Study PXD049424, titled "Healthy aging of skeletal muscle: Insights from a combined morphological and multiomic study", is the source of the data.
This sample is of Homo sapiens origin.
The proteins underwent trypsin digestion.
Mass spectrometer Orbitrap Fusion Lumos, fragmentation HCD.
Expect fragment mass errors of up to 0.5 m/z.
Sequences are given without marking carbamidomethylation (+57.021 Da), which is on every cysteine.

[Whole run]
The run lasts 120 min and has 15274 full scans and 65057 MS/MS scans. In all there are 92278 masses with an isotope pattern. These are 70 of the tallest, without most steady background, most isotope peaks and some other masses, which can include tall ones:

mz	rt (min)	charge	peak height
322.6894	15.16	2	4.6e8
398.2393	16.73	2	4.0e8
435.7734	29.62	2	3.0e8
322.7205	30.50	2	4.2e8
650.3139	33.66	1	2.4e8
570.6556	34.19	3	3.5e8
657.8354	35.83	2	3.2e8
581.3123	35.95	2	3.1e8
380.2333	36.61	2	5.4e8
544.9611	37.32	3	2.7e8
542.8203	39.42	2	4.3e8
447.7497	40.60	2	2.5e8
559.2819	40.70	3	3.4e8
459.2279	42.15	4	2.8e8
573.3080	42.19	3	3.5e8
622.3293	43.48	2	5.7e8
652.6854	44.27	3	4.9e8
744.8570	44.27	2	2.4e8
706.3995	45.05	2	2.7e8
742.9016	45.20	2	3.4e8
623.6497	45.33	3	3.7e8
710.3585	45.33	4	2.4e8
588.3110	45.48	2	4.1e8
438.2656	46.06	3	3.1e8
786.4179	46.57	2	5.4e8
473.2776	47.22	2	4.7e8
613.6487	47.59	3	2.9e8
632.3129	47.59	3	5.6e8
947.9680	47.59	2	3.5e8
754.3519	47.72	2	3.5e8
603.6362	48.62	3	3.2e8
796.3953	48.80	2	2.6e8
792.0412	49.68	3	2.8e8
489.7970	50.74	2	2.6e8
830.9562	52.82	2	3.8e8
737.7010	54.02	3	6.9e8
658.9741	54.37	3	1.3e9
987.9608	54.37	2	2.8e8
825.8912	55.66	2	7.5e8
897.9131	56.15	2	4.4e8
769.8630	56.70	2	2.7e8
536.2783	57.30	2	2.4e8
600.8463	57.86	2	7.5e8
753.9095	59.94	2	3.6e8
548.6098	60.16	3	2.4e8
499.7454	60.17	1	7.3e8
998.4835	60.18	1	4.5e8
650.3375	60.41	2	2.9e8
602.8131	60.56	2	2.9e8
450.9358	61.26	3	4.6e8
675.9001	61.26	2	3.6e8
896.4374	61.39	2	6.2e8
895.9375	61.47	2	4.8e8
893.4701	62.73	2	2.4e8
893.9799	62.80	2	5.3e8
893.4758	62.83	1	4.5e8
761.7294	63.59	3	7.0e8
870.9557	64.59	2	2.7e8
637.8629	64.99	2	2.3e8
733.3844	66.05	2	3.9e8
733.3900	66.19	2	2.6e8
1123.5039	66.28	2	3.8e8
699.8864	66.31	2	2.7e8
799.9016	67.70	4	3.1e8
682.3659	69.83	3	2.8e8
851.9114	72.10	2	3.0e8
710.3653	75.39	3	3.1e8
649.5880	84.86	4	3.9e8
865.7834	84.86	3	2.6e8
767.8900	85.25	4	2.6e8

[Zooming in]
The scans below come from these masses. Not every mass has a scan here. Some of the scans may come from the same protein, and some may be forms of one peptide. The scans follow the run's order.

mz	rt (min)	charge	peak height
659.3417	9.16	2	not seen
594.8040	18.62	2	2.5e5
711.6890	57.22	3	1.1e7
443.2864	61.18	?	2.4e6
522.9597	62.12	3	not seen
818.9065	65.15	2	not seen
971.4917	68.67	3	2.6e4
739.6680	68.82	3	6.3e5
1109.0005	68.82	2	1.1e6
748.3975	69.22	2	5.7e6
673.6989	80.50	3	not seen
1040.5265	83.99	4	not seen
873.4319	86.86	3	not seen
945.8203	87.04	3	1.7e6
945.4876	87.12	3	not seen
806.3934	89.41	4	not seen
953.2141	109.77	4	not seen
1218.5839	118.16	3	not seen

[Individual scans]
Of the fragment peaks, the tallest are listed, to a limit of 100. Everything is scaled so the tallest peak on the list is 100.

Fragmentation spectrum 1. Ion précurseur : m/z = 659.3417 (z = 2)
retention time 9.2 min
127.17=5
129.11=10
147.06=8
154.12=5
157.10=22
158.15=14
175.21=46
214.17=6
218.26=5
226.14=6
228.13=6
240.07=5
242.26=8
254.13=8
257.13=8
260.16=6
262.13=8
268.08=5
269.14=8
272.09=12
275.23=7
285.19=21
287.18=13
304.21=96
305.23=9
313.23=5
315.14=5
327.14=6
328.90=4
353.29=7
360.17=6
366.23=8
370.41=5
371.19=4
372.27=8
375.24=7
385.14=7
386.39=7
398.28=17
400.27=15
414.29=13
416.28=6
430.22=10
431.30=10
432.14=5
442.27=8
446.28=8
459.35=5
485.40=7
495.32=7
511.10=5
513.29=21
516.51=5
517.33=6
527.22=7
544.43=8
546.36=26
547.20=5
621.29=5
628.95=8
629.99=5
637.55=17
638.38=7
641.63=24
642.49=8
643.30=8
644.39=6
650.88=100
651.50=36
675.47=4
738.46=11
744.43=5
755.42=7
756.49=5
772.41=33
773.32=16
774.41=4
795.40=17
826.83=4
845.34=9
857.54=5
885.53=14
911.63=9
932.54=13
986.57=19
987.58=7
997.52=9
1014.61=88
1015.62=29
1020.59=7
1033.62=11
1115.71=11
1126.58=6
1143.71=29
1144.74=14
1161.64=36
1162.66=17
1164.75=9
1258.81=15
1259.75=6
Best candidate: RQTSAVELEER
Confidence: near certain
Fragment matches:
175.21: y1
304.21: y2
546.36: y4
675.47: y5
932.54: y8
1033.62: y9
517.33: y9++
1161.64: y10
285.19: b2
386.39: b3
544.43: b5
643.30: b6
772.41: b7
885.53: b8
1014.61: b9
1143.71: b10
157.10: y1-H2O
287.18: y2-NH3
416.28: y3-NH3
414.29: y7-H2O++
755.42: b7-NH3
997.52: b9-NH3
1126.58: b10-NH3
129.11: a1
744.43: a7
857.54: a8
986.57: a9
547.20: y4 isotope
773.32: b7 isotope
1015.62: b9 isotope
1144.74: b10 isotope
1162.66: y10 isotope

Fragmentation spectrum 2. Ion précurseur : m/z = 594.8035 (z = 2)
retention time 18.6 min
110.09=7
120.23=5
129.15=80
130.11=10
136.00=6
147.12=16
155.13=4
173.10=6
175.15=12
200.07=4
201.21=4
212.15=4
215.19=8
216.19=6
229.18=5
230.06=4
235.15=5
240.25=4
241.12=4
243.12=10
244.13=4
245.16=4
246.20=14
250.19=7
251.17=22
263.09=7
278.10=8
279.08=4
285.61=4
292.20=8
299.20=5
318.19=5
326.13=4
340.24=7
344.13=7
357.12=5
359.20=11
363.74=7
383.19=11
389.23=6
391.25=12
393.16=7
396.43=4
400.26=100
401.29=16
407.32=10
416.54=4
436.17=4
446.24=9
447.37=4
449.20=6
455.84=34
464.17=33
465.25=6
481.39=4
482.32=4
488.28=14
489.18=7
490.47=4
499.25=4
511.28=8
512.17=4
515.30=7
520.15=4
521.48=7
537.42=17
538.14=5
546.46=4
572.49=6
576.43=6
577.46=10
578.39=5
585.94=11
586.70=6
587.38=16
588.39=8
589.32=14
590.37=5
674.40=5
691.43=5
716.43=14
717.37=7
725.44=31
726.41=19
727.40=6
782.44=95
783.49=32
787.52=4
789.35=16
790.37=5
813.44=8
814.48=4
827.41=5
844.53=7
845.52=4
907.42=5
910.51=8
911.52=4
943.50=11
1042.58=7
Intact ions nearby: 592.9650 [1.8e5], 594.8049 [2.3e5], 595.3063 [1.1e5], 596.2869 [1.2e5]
Best candidate: DYKGPLDPQR
Confidence: near certain
Fragment matches:
175.15: y1
400.26: y3
515.30: y4
725.44: y6
782.44: y7
910.51: y8
455.84: y8++
537.42: y9++
407.32: b3
464.17: b4
674.40: b6
789.35: b7
383.19: y3-NH3
389.23: b3-H2O
446.24: b4-H2O
251.17: a2
436.17: a4
585.94: p-H2O++
136.00: imm. Y
401.29: y3 isotope
465.25: b4 isotope
726.41: y6 isotope
783.49: y7 isotope
790.37: b7 isotope
911.52: y8 isotope

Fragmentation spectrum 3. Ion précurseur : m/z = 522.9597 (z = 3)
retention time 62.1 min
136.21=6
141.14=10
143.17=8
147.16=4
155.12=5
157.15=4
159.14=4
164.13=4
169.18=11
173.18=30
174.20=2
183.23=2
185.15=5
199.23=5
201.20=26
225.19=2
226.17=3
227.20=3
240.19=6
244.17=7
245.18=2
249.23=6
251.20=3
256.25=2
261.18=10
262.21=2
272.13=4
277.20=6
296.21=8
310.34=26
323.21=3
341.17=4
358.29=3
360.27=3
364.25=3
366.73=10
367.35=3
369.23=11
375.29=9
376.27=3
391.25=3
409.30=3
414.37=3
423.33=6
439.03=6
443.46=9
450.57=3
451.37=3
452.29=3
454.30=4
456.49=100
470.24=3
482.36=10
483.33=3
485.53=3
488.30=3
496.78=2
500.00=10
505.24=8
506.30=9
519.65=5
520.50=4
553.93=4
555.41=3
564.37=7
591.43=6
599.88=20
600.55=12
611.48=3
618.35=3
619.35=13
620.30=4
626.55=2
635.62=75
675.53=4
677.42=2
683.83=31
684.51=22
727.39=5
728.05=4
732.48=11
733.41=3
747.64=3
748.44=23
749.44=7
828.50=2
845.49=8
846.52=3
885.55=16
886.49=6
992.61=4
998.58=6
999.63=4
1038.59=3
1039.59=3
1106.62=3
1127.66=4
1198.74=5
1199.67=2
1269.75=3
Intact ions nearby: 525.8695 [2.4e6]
Best candidate: LSPAAELHLIFNNK
Confidence: near certain
Fragment matches:
147.16: y1
261.18: y2
375.29: y3
748.44: y6
885.55: y7
443.46: y7++
998.58: y8
500.00: y8++
1127.66: y9
564.37: y9++
1198.74: y10
599.88: y10++
1269.75: y11
635.62: y11++
683.83: y12++
456.49: y12+++
201.20: b2
369.23: b4
244.17: y2-NH3
505.24: y4-NH3
618.35: y5-NH3
173.18: a2
376.27: y3 isotope
749.44: y6 isotope
886.49: y7 isotope
999.63: y8 isotope
1199.67: y10 isotope

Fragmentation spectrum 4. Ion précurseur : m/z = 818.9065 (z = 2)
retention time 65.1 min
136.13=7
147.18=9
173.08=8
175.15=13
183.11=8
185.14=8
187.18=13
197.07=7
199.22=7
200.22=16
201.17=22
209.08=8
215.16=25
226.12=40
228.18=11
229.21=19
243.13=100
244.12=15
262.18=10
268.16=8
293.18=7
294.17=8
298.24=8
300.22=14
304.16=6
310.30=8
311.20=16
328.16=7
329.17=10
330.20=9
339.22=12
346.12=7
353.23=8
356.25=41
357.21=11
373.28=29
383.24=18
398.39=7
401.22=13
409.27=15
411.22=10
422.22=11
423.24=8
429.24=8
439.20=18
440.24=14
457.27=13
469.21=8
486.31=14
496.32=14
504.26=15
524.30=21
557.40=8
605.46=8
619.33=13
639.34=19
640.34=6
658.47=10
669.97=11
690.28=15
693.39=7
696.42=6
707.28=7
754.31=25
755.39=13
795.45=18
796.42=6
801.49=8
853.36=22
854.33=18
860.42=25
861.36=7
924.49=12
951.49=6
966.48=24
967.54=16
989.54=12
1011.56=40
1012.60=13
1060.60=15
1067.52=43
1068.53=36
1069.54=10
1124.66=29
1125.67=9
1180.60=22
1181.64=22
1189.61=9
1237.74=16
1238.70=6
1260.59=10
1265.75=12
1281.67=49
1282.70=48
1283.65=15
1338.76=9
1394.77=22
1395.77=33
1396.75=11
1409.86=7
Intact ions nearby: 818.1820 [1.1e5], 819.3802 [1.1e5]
Best candidate: NQITLTLVDDDFDK
Confidence: near certain
Fragment matches:
147.18: y1
262.18: y2
409.27: y3
524.30: y4
639.34: y5
754.31: y6
853.36: y7
966.48: y8
1067.52: y9
1180.60: y10
1281.67: y11
1394.77: y12
243.13: b2
356.25: b3
457.27: b4
226.12: b2-NH3
339.22: b3-NH3
439.20: b4-H2O
215.16: a2
328.16: a3
429.24: a4
357.21: b3 isotope
640.34: y5 isotope
755.39: y6 isotope
967.54: y8 isotope
1068.53: y9 isotope
1282.70: y11 isotope

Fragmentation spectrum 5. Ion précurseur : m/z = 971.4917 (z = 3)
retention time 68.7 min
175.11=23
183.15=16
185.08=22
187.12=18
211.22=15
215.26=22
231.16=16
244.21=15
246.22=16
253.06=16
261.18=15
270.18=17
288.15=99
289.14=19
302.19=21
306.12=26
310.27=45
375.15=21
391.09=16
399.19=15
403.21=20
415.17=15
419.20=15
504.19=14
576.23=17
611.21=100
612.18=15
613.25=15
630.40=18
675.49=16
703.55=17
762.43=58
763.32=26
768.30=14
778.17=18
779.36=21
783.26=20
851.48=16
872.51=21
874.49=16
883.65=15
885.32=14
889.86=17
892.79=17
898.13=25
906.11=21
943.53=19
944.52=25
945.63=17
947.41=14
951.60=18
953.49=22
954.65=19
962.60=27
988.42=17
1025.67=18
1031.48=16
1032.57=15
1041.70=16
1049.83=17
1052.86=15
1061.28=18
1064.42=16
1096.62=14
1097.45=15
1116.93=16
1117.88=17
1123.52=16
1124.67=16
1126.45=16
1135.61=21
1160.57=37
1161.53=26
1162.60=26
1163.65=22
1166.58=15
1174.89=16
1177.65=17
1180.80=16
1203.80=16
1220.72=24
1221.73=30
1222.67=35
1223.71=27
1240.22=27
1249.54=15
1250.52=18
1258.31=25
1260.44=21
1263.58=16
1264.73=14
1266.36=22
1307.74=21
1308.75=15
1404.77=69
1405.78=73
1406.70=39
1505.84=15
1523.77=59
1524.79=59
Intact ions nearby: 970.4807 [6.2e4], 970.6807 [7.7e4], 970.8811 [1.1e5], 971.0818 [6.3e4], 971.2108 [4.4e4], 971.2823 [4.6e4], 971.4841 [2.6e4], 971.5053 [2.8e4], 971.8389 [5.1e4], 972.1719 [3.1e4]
Best candidate: ITISTDAFEDTVTIPSPPTN(+0.98)VHASEIR
Confidence: toss-up
Fragment matches:
175.11: y1
288.15: y2
504.19: y4
1124.67: y10
1221.73: y11
611.21: y11++
1405.78: y13
703.55: y13++
1249.54: y23++
215.26: b2
415.17: b4
943.53: b18++
270.18: y2-H2O
310.27: b3-H2O
613.25: b6-H2O
1160.57: b22-H2O++
187.12: a2
1406.70: y13 isotope

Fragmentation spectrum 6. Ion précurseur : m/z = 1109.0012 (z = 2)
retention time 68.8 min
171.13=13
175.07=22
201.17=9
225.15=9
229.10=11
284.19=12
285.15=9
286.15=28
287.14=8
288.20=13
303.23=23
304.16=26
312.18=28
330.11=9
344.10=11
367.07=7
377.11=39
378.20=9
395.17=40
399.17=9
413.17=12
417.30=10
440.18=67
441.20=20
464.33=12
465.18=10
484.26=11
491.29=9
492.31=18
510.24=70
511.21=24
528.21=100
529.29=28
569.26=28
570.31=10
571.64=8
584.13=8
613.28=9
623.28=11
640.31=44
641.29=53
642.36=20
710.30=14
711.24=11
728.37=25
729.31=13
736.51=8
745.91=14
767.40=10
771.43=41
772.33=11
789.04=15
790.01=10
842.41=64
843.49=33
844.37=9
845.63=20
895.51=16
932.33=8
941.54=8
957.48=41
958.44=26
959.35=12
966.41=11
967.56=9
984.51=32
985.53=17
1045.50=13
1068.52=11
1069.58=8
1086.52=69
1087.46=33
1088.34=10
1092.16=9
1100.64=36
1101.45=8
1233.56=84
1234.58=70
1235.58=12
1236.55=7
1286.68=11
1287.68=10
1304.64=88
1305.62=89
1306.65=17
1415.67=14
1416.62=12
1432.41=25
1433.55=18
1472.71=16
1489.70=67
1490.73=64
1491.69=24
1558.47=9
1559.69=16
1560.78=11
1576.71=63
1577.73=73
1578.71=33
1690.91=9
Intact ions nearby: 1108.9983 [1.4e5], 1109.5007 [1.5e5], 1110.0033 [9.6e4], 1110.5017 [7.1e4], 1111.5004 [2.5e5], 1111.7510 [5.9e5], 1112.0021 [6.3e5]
Best candidate: (-17.03)-QLSTDLSGQAFEDAMAEHQR
Confidence: near certain
Fragment matches:
175.07: y1
303.23: y2
440.18: y3
569.26: y4
640.31: y5
771.43: y6
842.41: y7
957.48: y8
1086.52: y9
1233.56: y10
1304.64: y11
1489.70: y13
1576.71: y14
789.04: y14++
845.63: y15++
225.15: b2
312.18: b3
413.17: b4
528.21: b5
641.29: b6
728.37: b7
984.51: b10
1577.73: b15
286.15: y2-NH3
1068.52: y9-H2O
1415.67: y12-NH3
395.17: b4-H2O
510.24: b5-H2O
710.30: b7-H2O
767.40: b8-H2O
895.51: b9-H2O
966.41: b10-H2O
284.19: a3
613.28: a6
623.28: y5-NH3 or b6-H2O
1559.69: b15-H2O or y14-NH3
441.20: y3 isotope
529.29: b5 isotope
570.31: y4 isotope
642.36: b6 isotope
729.31: b7 isotope
772.33: y6 isotope
843.49: y7 isotope
958.44: y8 isotope
985.53: b10 isotope
1069.58: y9-H2O isotope
1087.46: y9 isotope
1234.58: y10 isotope
1305.62: y11 isotope
1416.62: y12-NH3 isotope
1490.73: y13 isotope
1578.71: b15 isotope

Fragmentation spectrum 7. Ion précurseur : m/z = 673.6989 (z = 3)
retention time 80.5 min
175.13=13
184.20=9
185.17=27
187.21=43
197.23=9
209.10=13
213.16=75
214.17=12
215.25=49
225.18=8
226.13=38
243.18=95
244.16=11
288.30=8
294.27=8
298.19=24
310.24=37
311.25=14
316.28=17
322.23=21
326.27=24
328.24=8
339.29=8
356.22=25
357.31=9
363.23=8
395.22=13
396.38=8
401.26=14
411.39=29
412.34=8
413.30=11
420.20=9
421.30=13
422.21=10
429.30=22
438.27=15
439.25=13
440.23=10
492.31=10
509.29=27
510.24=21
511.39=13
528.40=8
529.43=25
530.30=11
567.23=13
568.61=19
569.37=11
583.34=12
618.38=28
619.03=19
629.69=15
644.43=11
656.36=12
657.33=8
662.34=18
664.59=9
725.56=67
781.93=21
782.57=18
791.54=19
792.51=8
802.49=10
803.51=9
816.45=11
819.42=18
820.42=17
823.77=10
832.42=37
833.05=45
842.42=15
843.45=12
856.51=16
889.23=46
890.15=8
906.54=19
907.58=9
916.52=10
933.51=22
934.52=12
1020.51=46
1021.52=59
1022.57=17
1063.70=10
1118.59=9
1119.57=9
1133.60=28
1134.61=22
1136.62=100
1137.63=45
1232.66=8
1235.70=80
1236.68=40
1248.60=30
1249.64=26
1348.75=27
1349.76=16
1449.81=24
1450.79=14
Against scan 4, this peptide measures about 382.28 Da heavier. The peaks in common include scan 4's b2 and b3. Shifted by that mass: that scan's y1 to 529.43 (y4 here), y2 to 644.43 (y5 here), y3 to 791.54 (y6 here), y4 to 906.54 (y7 here), y5 to 1021.52 (y8 here).
Best candidate: NQITLTLVDDDFDKLLR
Confidence: near certain
Fragment matches:
175.13: y1
288.30: y2
401.26: y3
529.43: y4
644.43: y5
791.54: y6
906.54: y7
1021.52: y8
1136.62: y9
1235.70: y10
618.38: y10++
1348.75: y11
1449.81: y12
725.56: y12++
781.93: y13++
832.42: y14++
889.23: y15++
243.18: b2
356.22: b3
225.18: b2-H2O
226.13: b2-NH3
215.25: a2
328.24: a3
429.30: a4
530.30: y4 isotope
792.51: y6 isotope
907.58: y7 isotope
1022.57: y8 isotope
1137.63: y9 isotope
1236.68: y10 isotope
1349.76: y11 isotope
1450.79: y12 isotope

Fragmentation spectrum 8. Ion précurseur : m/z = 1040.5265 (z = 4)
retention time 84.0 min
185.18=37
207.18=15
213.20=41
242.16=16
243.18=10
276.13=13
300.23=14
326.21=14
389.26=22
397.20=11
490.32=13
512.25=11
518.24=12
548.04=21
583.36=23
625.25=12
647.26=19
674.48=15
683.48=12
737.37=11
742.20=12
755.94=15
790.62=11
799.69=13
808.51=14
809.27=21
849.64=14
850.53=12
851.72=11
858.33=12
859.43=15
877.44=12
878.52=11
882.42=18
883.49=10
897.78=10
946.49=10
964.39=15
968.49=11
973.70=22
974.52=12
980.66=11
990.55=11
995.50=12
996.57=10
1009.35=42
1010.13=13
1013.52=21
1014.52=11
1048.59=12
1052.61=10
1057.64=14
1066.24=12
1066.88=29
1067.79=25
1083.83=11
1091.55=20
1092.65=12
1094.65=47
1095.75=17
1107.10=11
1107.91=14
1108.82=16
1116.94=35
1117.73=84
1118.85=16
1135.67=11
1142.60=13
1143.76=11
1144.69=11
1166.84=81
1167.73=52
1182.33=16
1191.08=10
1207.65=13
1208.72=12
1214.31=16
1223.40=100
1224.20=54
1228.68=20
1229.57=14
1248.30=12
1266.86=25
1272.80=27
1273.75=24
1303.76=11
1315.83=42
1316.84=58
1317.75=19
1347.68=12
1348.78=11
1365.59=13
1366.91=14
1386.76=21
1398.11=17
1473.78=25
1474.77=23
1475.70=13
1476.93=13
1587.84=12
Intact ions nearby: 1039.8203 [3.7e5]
Best candidate: VILKEPGLEDLGTYSVIVTDADEDISASHTLTEEELEK
Confidence: near certain
Fragment matches:
276.13: y2
389.26: y3
518.24: y4
647.26: y5
877.44: y7
990.55: y8
1091.55: y9
1228.68: y10
1386.76: y12
1473.78: y13
1009.35: y18++
1116.94: y20++
1166.84: y21++
1223.40: y22++
1272.80: y23++
213.20: b2
326.21: b3
583.36: b5
490.32: b9++
1094.65: b10
548.04: b10++
1207.65: b11
683.48: b13++
808.51: b15++
859.43: y7-H2O
185.18: a2
737.37: y13++ or b7
1315.83: y11 or y24++
1092.65: y9 isotope
1095.75: b10 isotope
1208.72: b11 isotope
1229.57: y10 isotope
1474.77: y13 isotope

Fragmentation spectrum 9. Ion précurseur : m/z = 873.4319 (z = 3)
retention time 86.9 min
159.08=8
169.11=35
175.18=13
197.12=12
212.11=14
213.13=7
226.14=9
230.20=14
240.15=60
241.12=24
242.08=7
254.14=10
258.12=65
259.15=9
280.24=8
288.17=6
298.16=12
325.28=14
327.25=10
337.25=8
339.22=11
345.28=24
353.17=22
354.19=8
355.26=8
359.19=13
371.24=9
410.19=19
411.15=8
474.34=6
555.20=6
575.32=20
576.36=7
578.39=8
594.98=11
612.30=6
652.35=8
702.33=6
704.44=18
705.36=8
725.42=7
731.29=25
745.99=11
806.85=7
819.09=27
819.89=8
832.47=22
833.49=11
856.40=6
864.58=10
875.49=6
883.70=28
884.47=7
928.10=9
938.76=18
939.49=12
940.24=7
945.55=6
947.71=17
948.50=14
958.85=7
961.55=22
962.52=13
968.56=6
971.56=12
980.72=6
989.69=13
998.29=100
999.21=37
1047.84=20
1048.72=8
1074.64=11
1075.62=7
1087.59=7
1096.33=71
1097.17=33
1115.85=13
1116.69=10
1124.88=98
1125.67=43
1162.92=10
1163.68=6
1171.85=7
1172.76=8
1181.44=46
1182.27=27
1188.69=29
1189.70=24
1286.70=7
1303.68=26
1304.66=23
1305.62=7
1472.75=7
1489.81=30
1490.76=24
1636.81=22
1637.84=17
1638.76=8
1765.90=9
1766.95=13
Best candidate: EQLGPVTQEFWDNLEKETEGLR
Confidence: near certain
Fragment matches:
175.18: y1
345.28: y3
474.34: y4
575.32: y5
704.44: y6
832.47: y7
961.55: y8
1074.64: y9
1188.69: y10
594.98: y10++
1303.68: y11
652.35: y11++
1489.81: y12
1636.81: y13
819.09: y13++
1765.90: y14
883.70: y14++
947.71: y15++
998.29: y16++
1047.84: y17++
1096.33: y18++
731.29: y18+++
1124.88: y19++
1181.44: y20++
258.12: b2
371.24: b3
725.42: b7
327.25: y3-H2O
1286.70: y11-NH3
1472.75: y12-NH3
240.15: b2-H2O
353.17: b3-H2O
410.19: b4-H2O
230.20: a2
159.08: imm. W
576.36: y5 isotope
705.36: y6 isotope
833.49: y7 isotope
962.52: y8 isotope
1075.62: y9 isotope
1189.70: y10 isotope
1304.66: y11 isotope
1490.76: y12 isotope
1637.84: y13 isotope

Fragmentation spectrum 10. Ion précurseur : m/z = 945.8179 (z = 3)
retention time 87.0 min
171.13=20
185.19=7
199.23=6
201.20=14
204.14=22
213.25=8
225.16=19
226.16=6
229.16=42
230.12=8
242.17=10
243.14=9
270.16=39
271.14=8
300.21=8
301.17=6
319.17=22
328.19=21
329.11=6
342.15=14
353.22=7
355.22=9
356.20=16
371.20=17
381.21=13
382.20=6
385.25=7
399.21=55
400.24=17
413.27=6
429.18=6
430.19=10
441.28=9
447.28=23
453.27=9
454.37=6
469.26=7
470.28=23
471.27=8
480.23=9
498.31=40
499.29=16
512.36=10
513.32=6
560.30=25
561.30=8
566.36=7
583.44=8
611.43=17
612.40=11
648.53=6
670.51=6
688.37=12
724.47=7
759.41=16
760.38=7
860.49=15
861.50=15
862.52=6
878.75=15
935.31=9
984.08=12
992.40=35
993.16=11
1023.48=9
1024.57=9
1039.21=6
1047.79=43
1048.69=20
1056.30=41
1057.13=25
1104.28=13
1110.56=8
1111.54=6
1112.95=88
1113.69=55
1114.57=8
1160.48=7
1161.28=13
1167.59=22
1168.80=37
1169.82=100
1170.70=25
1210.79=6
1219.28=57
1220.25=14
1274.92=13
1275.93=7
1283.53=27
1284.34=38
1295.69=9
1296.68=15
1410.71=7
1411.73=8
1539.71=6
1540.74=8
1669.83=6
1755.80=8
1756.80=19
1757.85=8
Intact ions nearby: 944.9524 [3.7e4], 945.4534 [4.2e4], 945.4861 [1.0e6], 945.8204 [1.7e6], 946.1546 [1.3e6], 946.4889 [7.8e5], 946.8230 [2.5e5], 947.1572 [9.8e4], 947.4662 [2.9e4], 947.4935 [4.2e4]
Best candidate: GLVEVIIQN(+0.98)LSEEDKGSYTAQLQDGK
Confidence: long shot
Other candidates: GLVEVIIQ(+0.98)NLSEEDKGSYTAQLQDGK (long shot)
Fragment matches (top candidate):
204.14: y2
319.17: y3
447.28: y4
560.30: y5
688.37: y6
759.41: y7
860.49: y8
1023.48: y9
512.36: y9++
1110.56: y10
1167.59: y11
1295.69: y12
648.53: y12++
1410.71: y13
1539.71: y14
1755.80: y16
878.75: y16++
935.31: y17++
992.40: y18++
1056.30: y19++
1112.95: y20++
1169.82: y21++
1219.28: y22++
1283.53: y23++
171.13: b2
270.16: b3
399.21: b4
498.31: b5
611.43: b6
724.47: b7
1296.68: b12
1540.74: b14
1039.21: b19++
429.18: y4-H2O
430.19: y4-NH3
1160.48: y21-H2O++
381.21: b4-H2O
480.23: b5-H2O
242.17: a3
470.28: a5
583.44: a6
400.24: b4 isotope
499.29: b5 isotope
561.30: y5 isotope
760.38: y7 isotope
1111.54: y10 isotope
1411.73: y13 isotope

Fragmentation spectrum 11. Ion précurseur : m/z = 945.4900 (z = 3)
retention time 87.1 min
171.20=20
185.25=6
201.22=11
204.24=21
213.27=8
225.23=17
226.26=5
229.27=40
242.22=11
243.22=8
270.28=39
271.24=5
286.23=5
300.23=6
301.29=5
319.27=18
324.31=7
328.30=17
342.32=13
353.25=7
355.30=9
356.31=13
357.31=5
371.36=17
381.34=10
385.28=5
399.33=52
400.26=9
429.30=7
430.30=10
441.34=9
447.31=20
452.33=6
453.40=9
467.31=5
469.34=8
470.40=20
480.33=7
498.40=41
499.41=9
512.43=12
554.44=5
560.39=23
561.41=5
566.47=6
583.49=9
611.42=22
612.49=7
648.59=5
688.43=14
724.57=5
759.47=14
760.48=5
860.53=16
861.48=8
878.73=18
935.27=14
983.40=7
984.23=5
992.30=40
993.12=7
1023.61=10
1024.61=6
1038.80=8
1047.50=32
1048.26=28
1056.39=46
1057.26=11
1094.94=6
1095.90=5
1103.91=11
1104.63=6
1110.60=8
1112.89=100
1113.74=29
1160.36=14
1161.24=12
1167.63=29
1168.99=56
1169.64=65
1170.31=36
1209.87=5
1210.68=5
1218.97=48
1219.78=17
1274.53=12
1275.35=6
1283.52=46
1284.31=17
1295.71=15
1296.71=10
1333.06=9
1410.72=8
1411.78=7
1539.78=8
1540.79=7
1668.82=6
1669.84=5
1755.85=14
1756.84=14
Best candidate: GLVEVIIQNLSEEDKGSYTAQLQDGK
Confidence: near certain
Fragment matches:
204.24: y2
319.27: y3
447.31: y4
560.39: y5
688.43: y6
759.47: y7
860.53: y8
1023.61: y9
512.43: y9++
1110.60: y10
1167.63: y11
1295.71: y12
1410.72: y13
1668.82: y15
1755.85: y16
878.73: y16++
935.27: y17++
992.30: y18++
1056.39: y19++
1112.89: y20++
1168.99: y21++
1218.97: y22++
1283.52: y23++
1333.06: y24++
171.20: b2
270.28: b3
399.33: b4
498.40: b5
611.42: b6
724.57: b7
1038.80: b19++
429.30: y4-H2O
430.30: y4-NH3
1160.36: y21-H2O++
1209.87: y22-H2O++
381.34: b4-H2O
480.33: b5-H2O
242.22: a3
371.36: a4
470.40: a5
583.49: a6
400.26: b4 isotope
499.41: b5 isotope
561.41: y5 isotope
612.49: b6 isotope
760.48: y7 isotope
861.48: y8 isotope
1024.61: y9 isotope
1296.71: y12 isotope
1411.78: y13 isotope
1669.84: y15 isotope
1756.84: y16 isotope

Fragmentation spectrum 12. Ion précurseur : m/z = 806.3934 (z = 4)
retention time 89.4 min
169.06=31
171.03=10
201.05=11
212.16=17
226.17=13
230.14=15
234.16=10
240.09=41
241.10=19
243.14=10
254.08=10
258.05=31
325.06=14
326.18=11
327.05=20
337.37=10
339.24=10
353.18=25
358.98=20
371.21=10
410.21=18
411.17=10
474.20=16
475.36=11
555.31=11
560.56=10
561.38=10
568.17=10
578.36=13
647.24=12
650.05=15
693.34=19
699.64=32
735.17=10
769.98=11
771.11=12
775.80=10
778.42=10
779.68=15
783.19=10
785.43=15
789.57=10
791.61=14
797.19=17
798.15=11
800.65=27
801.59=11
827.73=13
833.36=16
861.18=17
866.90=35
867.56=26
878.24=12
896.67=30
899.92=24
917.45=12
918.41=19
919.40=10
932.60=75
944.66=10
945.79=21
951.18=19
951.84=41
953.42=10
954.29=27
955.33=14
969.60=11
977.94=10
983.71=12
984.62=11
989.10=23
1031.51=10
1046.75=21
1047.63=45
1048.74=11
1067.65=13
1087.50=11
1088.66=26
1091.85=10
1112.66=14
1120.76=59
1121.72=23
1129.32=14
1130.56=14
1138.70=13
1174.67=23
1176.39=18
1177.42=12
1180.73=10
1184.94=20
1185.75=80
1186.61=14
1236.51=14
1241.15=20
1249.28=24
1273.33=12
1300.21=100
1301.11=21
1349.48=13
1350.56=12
Best candidate: EQLGPVTQEFWDNLEKETEGLRQEMSK selected as M+1
Confidence: toss-up
Other candidates: EQLGPVTQEFWDNLEKETEGLRQ(+0.98)EMSK (long shot); EQLGPVTQEFWDN(+0.98)LEKETEGLRQEMSK (long shot)
Fragment matches (top candidate):
234.16: y2
778.42: y6
783.19: y13++
896.67: y15++
954.29: y16++
1120.76: y18++
1249.28: y20++
866.90: y21+++
1349.48: y22++
932.60: y23+++
258.05: b2
371.21: b3
240.09: b2-H2O
353.18: b3-H2O
410.21: b4-H2O
230.14: a2

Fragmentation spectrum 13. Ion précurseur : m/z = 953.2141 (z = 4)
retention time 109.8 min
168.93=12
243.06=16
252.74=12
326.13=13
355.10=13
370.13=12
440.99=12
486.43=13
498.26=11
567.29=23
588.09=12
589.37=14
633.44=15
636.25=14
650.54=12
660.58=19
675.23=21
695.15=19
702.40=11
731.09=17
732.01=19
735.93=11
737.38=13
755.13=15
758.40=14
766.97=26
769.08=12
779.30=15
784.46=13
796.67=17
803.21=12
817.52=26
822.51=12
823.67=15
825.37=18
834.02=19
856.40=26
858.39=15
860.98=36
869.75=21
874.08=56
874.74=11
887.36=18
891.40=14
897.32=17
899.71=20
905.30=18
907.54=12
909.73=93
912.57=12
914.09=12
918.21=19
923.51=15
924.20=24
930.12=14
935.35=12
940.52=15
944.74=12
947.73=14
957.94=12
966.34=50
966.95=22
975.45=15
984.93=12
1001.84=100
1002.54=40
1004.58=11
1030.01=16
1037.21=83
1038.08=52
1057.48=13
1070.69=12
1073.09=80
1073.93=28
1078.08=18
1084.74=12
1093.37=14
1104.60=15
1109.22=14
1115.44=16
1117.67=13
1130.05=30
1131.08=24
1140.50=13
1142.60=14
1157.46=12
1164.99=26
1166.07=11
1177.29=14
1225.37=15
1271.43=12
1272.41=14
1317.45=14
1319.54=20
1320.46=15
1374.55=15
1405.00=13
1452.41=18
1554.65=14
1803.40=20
Best candidate: SSEEEHEFSAADYALAAALALTASSELSWEAQLRR
Confidence: very likely
Fragment matches:
766.97: y13++
817.52: y14++
874.08: y15++
909.73: y16++
966.34: y17++
1001.84: y18++
1037.21: y19++
1164.99: y22++
975.45: b8
567.29: b10++
1319.54: b12
660.58: b12++
834.02: b15++
905.30: b17++
1115.44: b10-H2O
869.75: y24+++ or b16++
940.52: b18++ or y7-H2O
1320.46: b12 isotope

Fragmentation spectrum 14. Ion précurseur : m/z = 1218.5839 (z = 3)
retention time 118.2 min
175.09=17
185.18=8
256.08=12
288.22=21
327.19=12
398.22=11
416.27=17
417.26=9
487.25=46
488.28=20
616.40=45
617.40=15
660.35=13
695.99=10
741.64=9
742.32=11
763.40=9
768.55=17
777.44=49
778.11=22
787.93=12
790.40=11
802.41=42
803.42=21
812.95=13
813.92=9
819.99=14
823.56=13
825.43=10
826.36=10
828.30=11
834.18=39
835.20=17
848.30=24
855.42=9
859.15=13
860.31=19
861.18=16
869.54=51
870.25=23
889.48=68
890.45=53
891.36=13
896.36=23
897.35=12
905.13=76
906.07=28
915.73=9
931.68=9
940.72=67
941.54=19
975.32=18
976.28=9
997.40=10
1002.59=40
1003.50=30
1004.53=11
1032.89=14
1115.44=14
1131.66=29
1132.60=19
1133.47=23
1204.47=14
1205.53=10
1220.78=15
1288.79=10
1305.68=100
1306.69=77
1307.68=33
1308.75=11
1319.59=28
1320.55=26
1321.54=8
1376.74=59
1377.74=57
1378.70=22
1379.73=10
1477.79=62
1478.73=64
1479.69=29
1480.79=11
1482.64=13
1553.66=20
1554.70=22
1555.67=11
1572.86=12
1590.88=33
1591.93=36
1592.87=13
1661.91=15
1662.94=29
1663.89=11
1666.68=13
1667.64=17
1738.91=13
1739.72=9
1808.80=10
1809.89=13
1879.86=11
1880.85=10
Compared with scan 13, this peptide measures about 156.10 Da lighter. The peaks in common include scan 13's b8, b12, b12++, b15++ and b17++.
Best candidate: SSEEEHEFSAADYALAAALALTASSELSWEAQLR
Confidence: near certain
Fragment matches:
288.22: y2
416.27: y3
487.25: y4
616.40: y5
802.41: y6
889.48: y7
1002.59: y8
1131.66: y9
1305.68: y11
1376.74: y12
1477.79: y13
1590.88: y14
1661.91: y15
1478.73: y28++
828.30: b7
975.32: b8
1133.47: b10
1204.47: b11
1319.59: b12
660.35: b12++
1482.64: b13
1553.66: b14
777.44: b14++
1666.68: b15
834.18: b15++
869.54: b16++
1808.80: b17
905.13: b17++
1879.86: b18
940.72: b18++
1572.86: y14-H2O
1115.44: b10-H2O
931.68: b18-H2O++
175.09: b2 or y1
617.40: y5 isotope
803.42: y6 isotope
976.28: b8 isotope
1003.50: y8 isotope
1132.60: y9 isotope
1205.53: b11 isotope
1306.69: y11 isotope
1320.55: b12 isotope
1377.74: y12 isotope
1554.70: b14 isotope
1591.93: y14 isotope
1809.89: b17 isotope
1880.85: b18 isotope

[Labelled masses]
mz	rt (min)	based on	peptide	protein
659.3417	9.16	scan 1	RQTSAVELEER	MYOM3
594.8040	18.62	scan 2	DYKGPLDPQR	MYOM3
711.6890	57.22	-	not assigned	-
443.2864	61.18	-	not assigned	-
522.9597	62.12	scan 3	LSPAAELHLIFNNK	MYOM3
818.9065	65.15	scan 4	NQITLTLVDDDFDK	MYOM3
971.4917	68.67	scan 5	ITISTDAFEDTVTIPSPPTN(+0.98)VHASEIR (uncertain)	MYOM3, if the peptide is right
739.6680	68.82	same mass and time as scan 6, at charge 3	(-17.03)-QLSTDLSGQAFEDAMAEHQR	MYOM3
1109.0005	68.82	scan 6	(-17.03)-QLSTDLSGQAFEDAMAEHQR	MYOM3
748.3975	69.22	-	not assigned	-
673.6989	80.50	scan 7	NQITLTLVDDDFDKLLR	MYOM3
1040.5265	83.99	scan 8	VILKEPGLEDLGTYSVIVTDADEDISASHTLTEEELEK	MYOM3
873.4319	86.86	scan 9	EQLGPVTQEFWDNLEKETEGLR	APOA1
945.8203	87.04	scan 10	GLVEVIIQN(+0.98)LSEEDKGSYTAQLQDGK (only a guess)	MYOM3, if the peptide is right
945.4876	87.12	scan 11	GLVEVIIQNLSEEDKGSYTAQLQDGK	MYOM3
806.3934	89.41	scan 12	EQLGPVTQEFWDNLEKETEGLRQEMSK selected as M+1 (only a guess)	APOA1, if the peptide is right
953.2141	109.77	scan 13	SSEEEHEFSAADYALAAALALTASSELSWEAQLRR	MYOM3
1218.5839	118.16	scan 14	SSEEEHEFSAADYALAAALALTASSELSWEAQLR	MYOM3

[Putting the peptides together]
- Scans 1, 2, 3, 4, 6, 7, 8, 11, 13 and 14: 10 peptides of Myomesin-3 (MYOM3, Q5VTT5). These scans cover residues 53-97, 935-944, 956-993, 1031-1044, 1061-1086, 1089-1105 and 1303-1322 of its 1437 residues. Scans 5 and 10 may belong here too.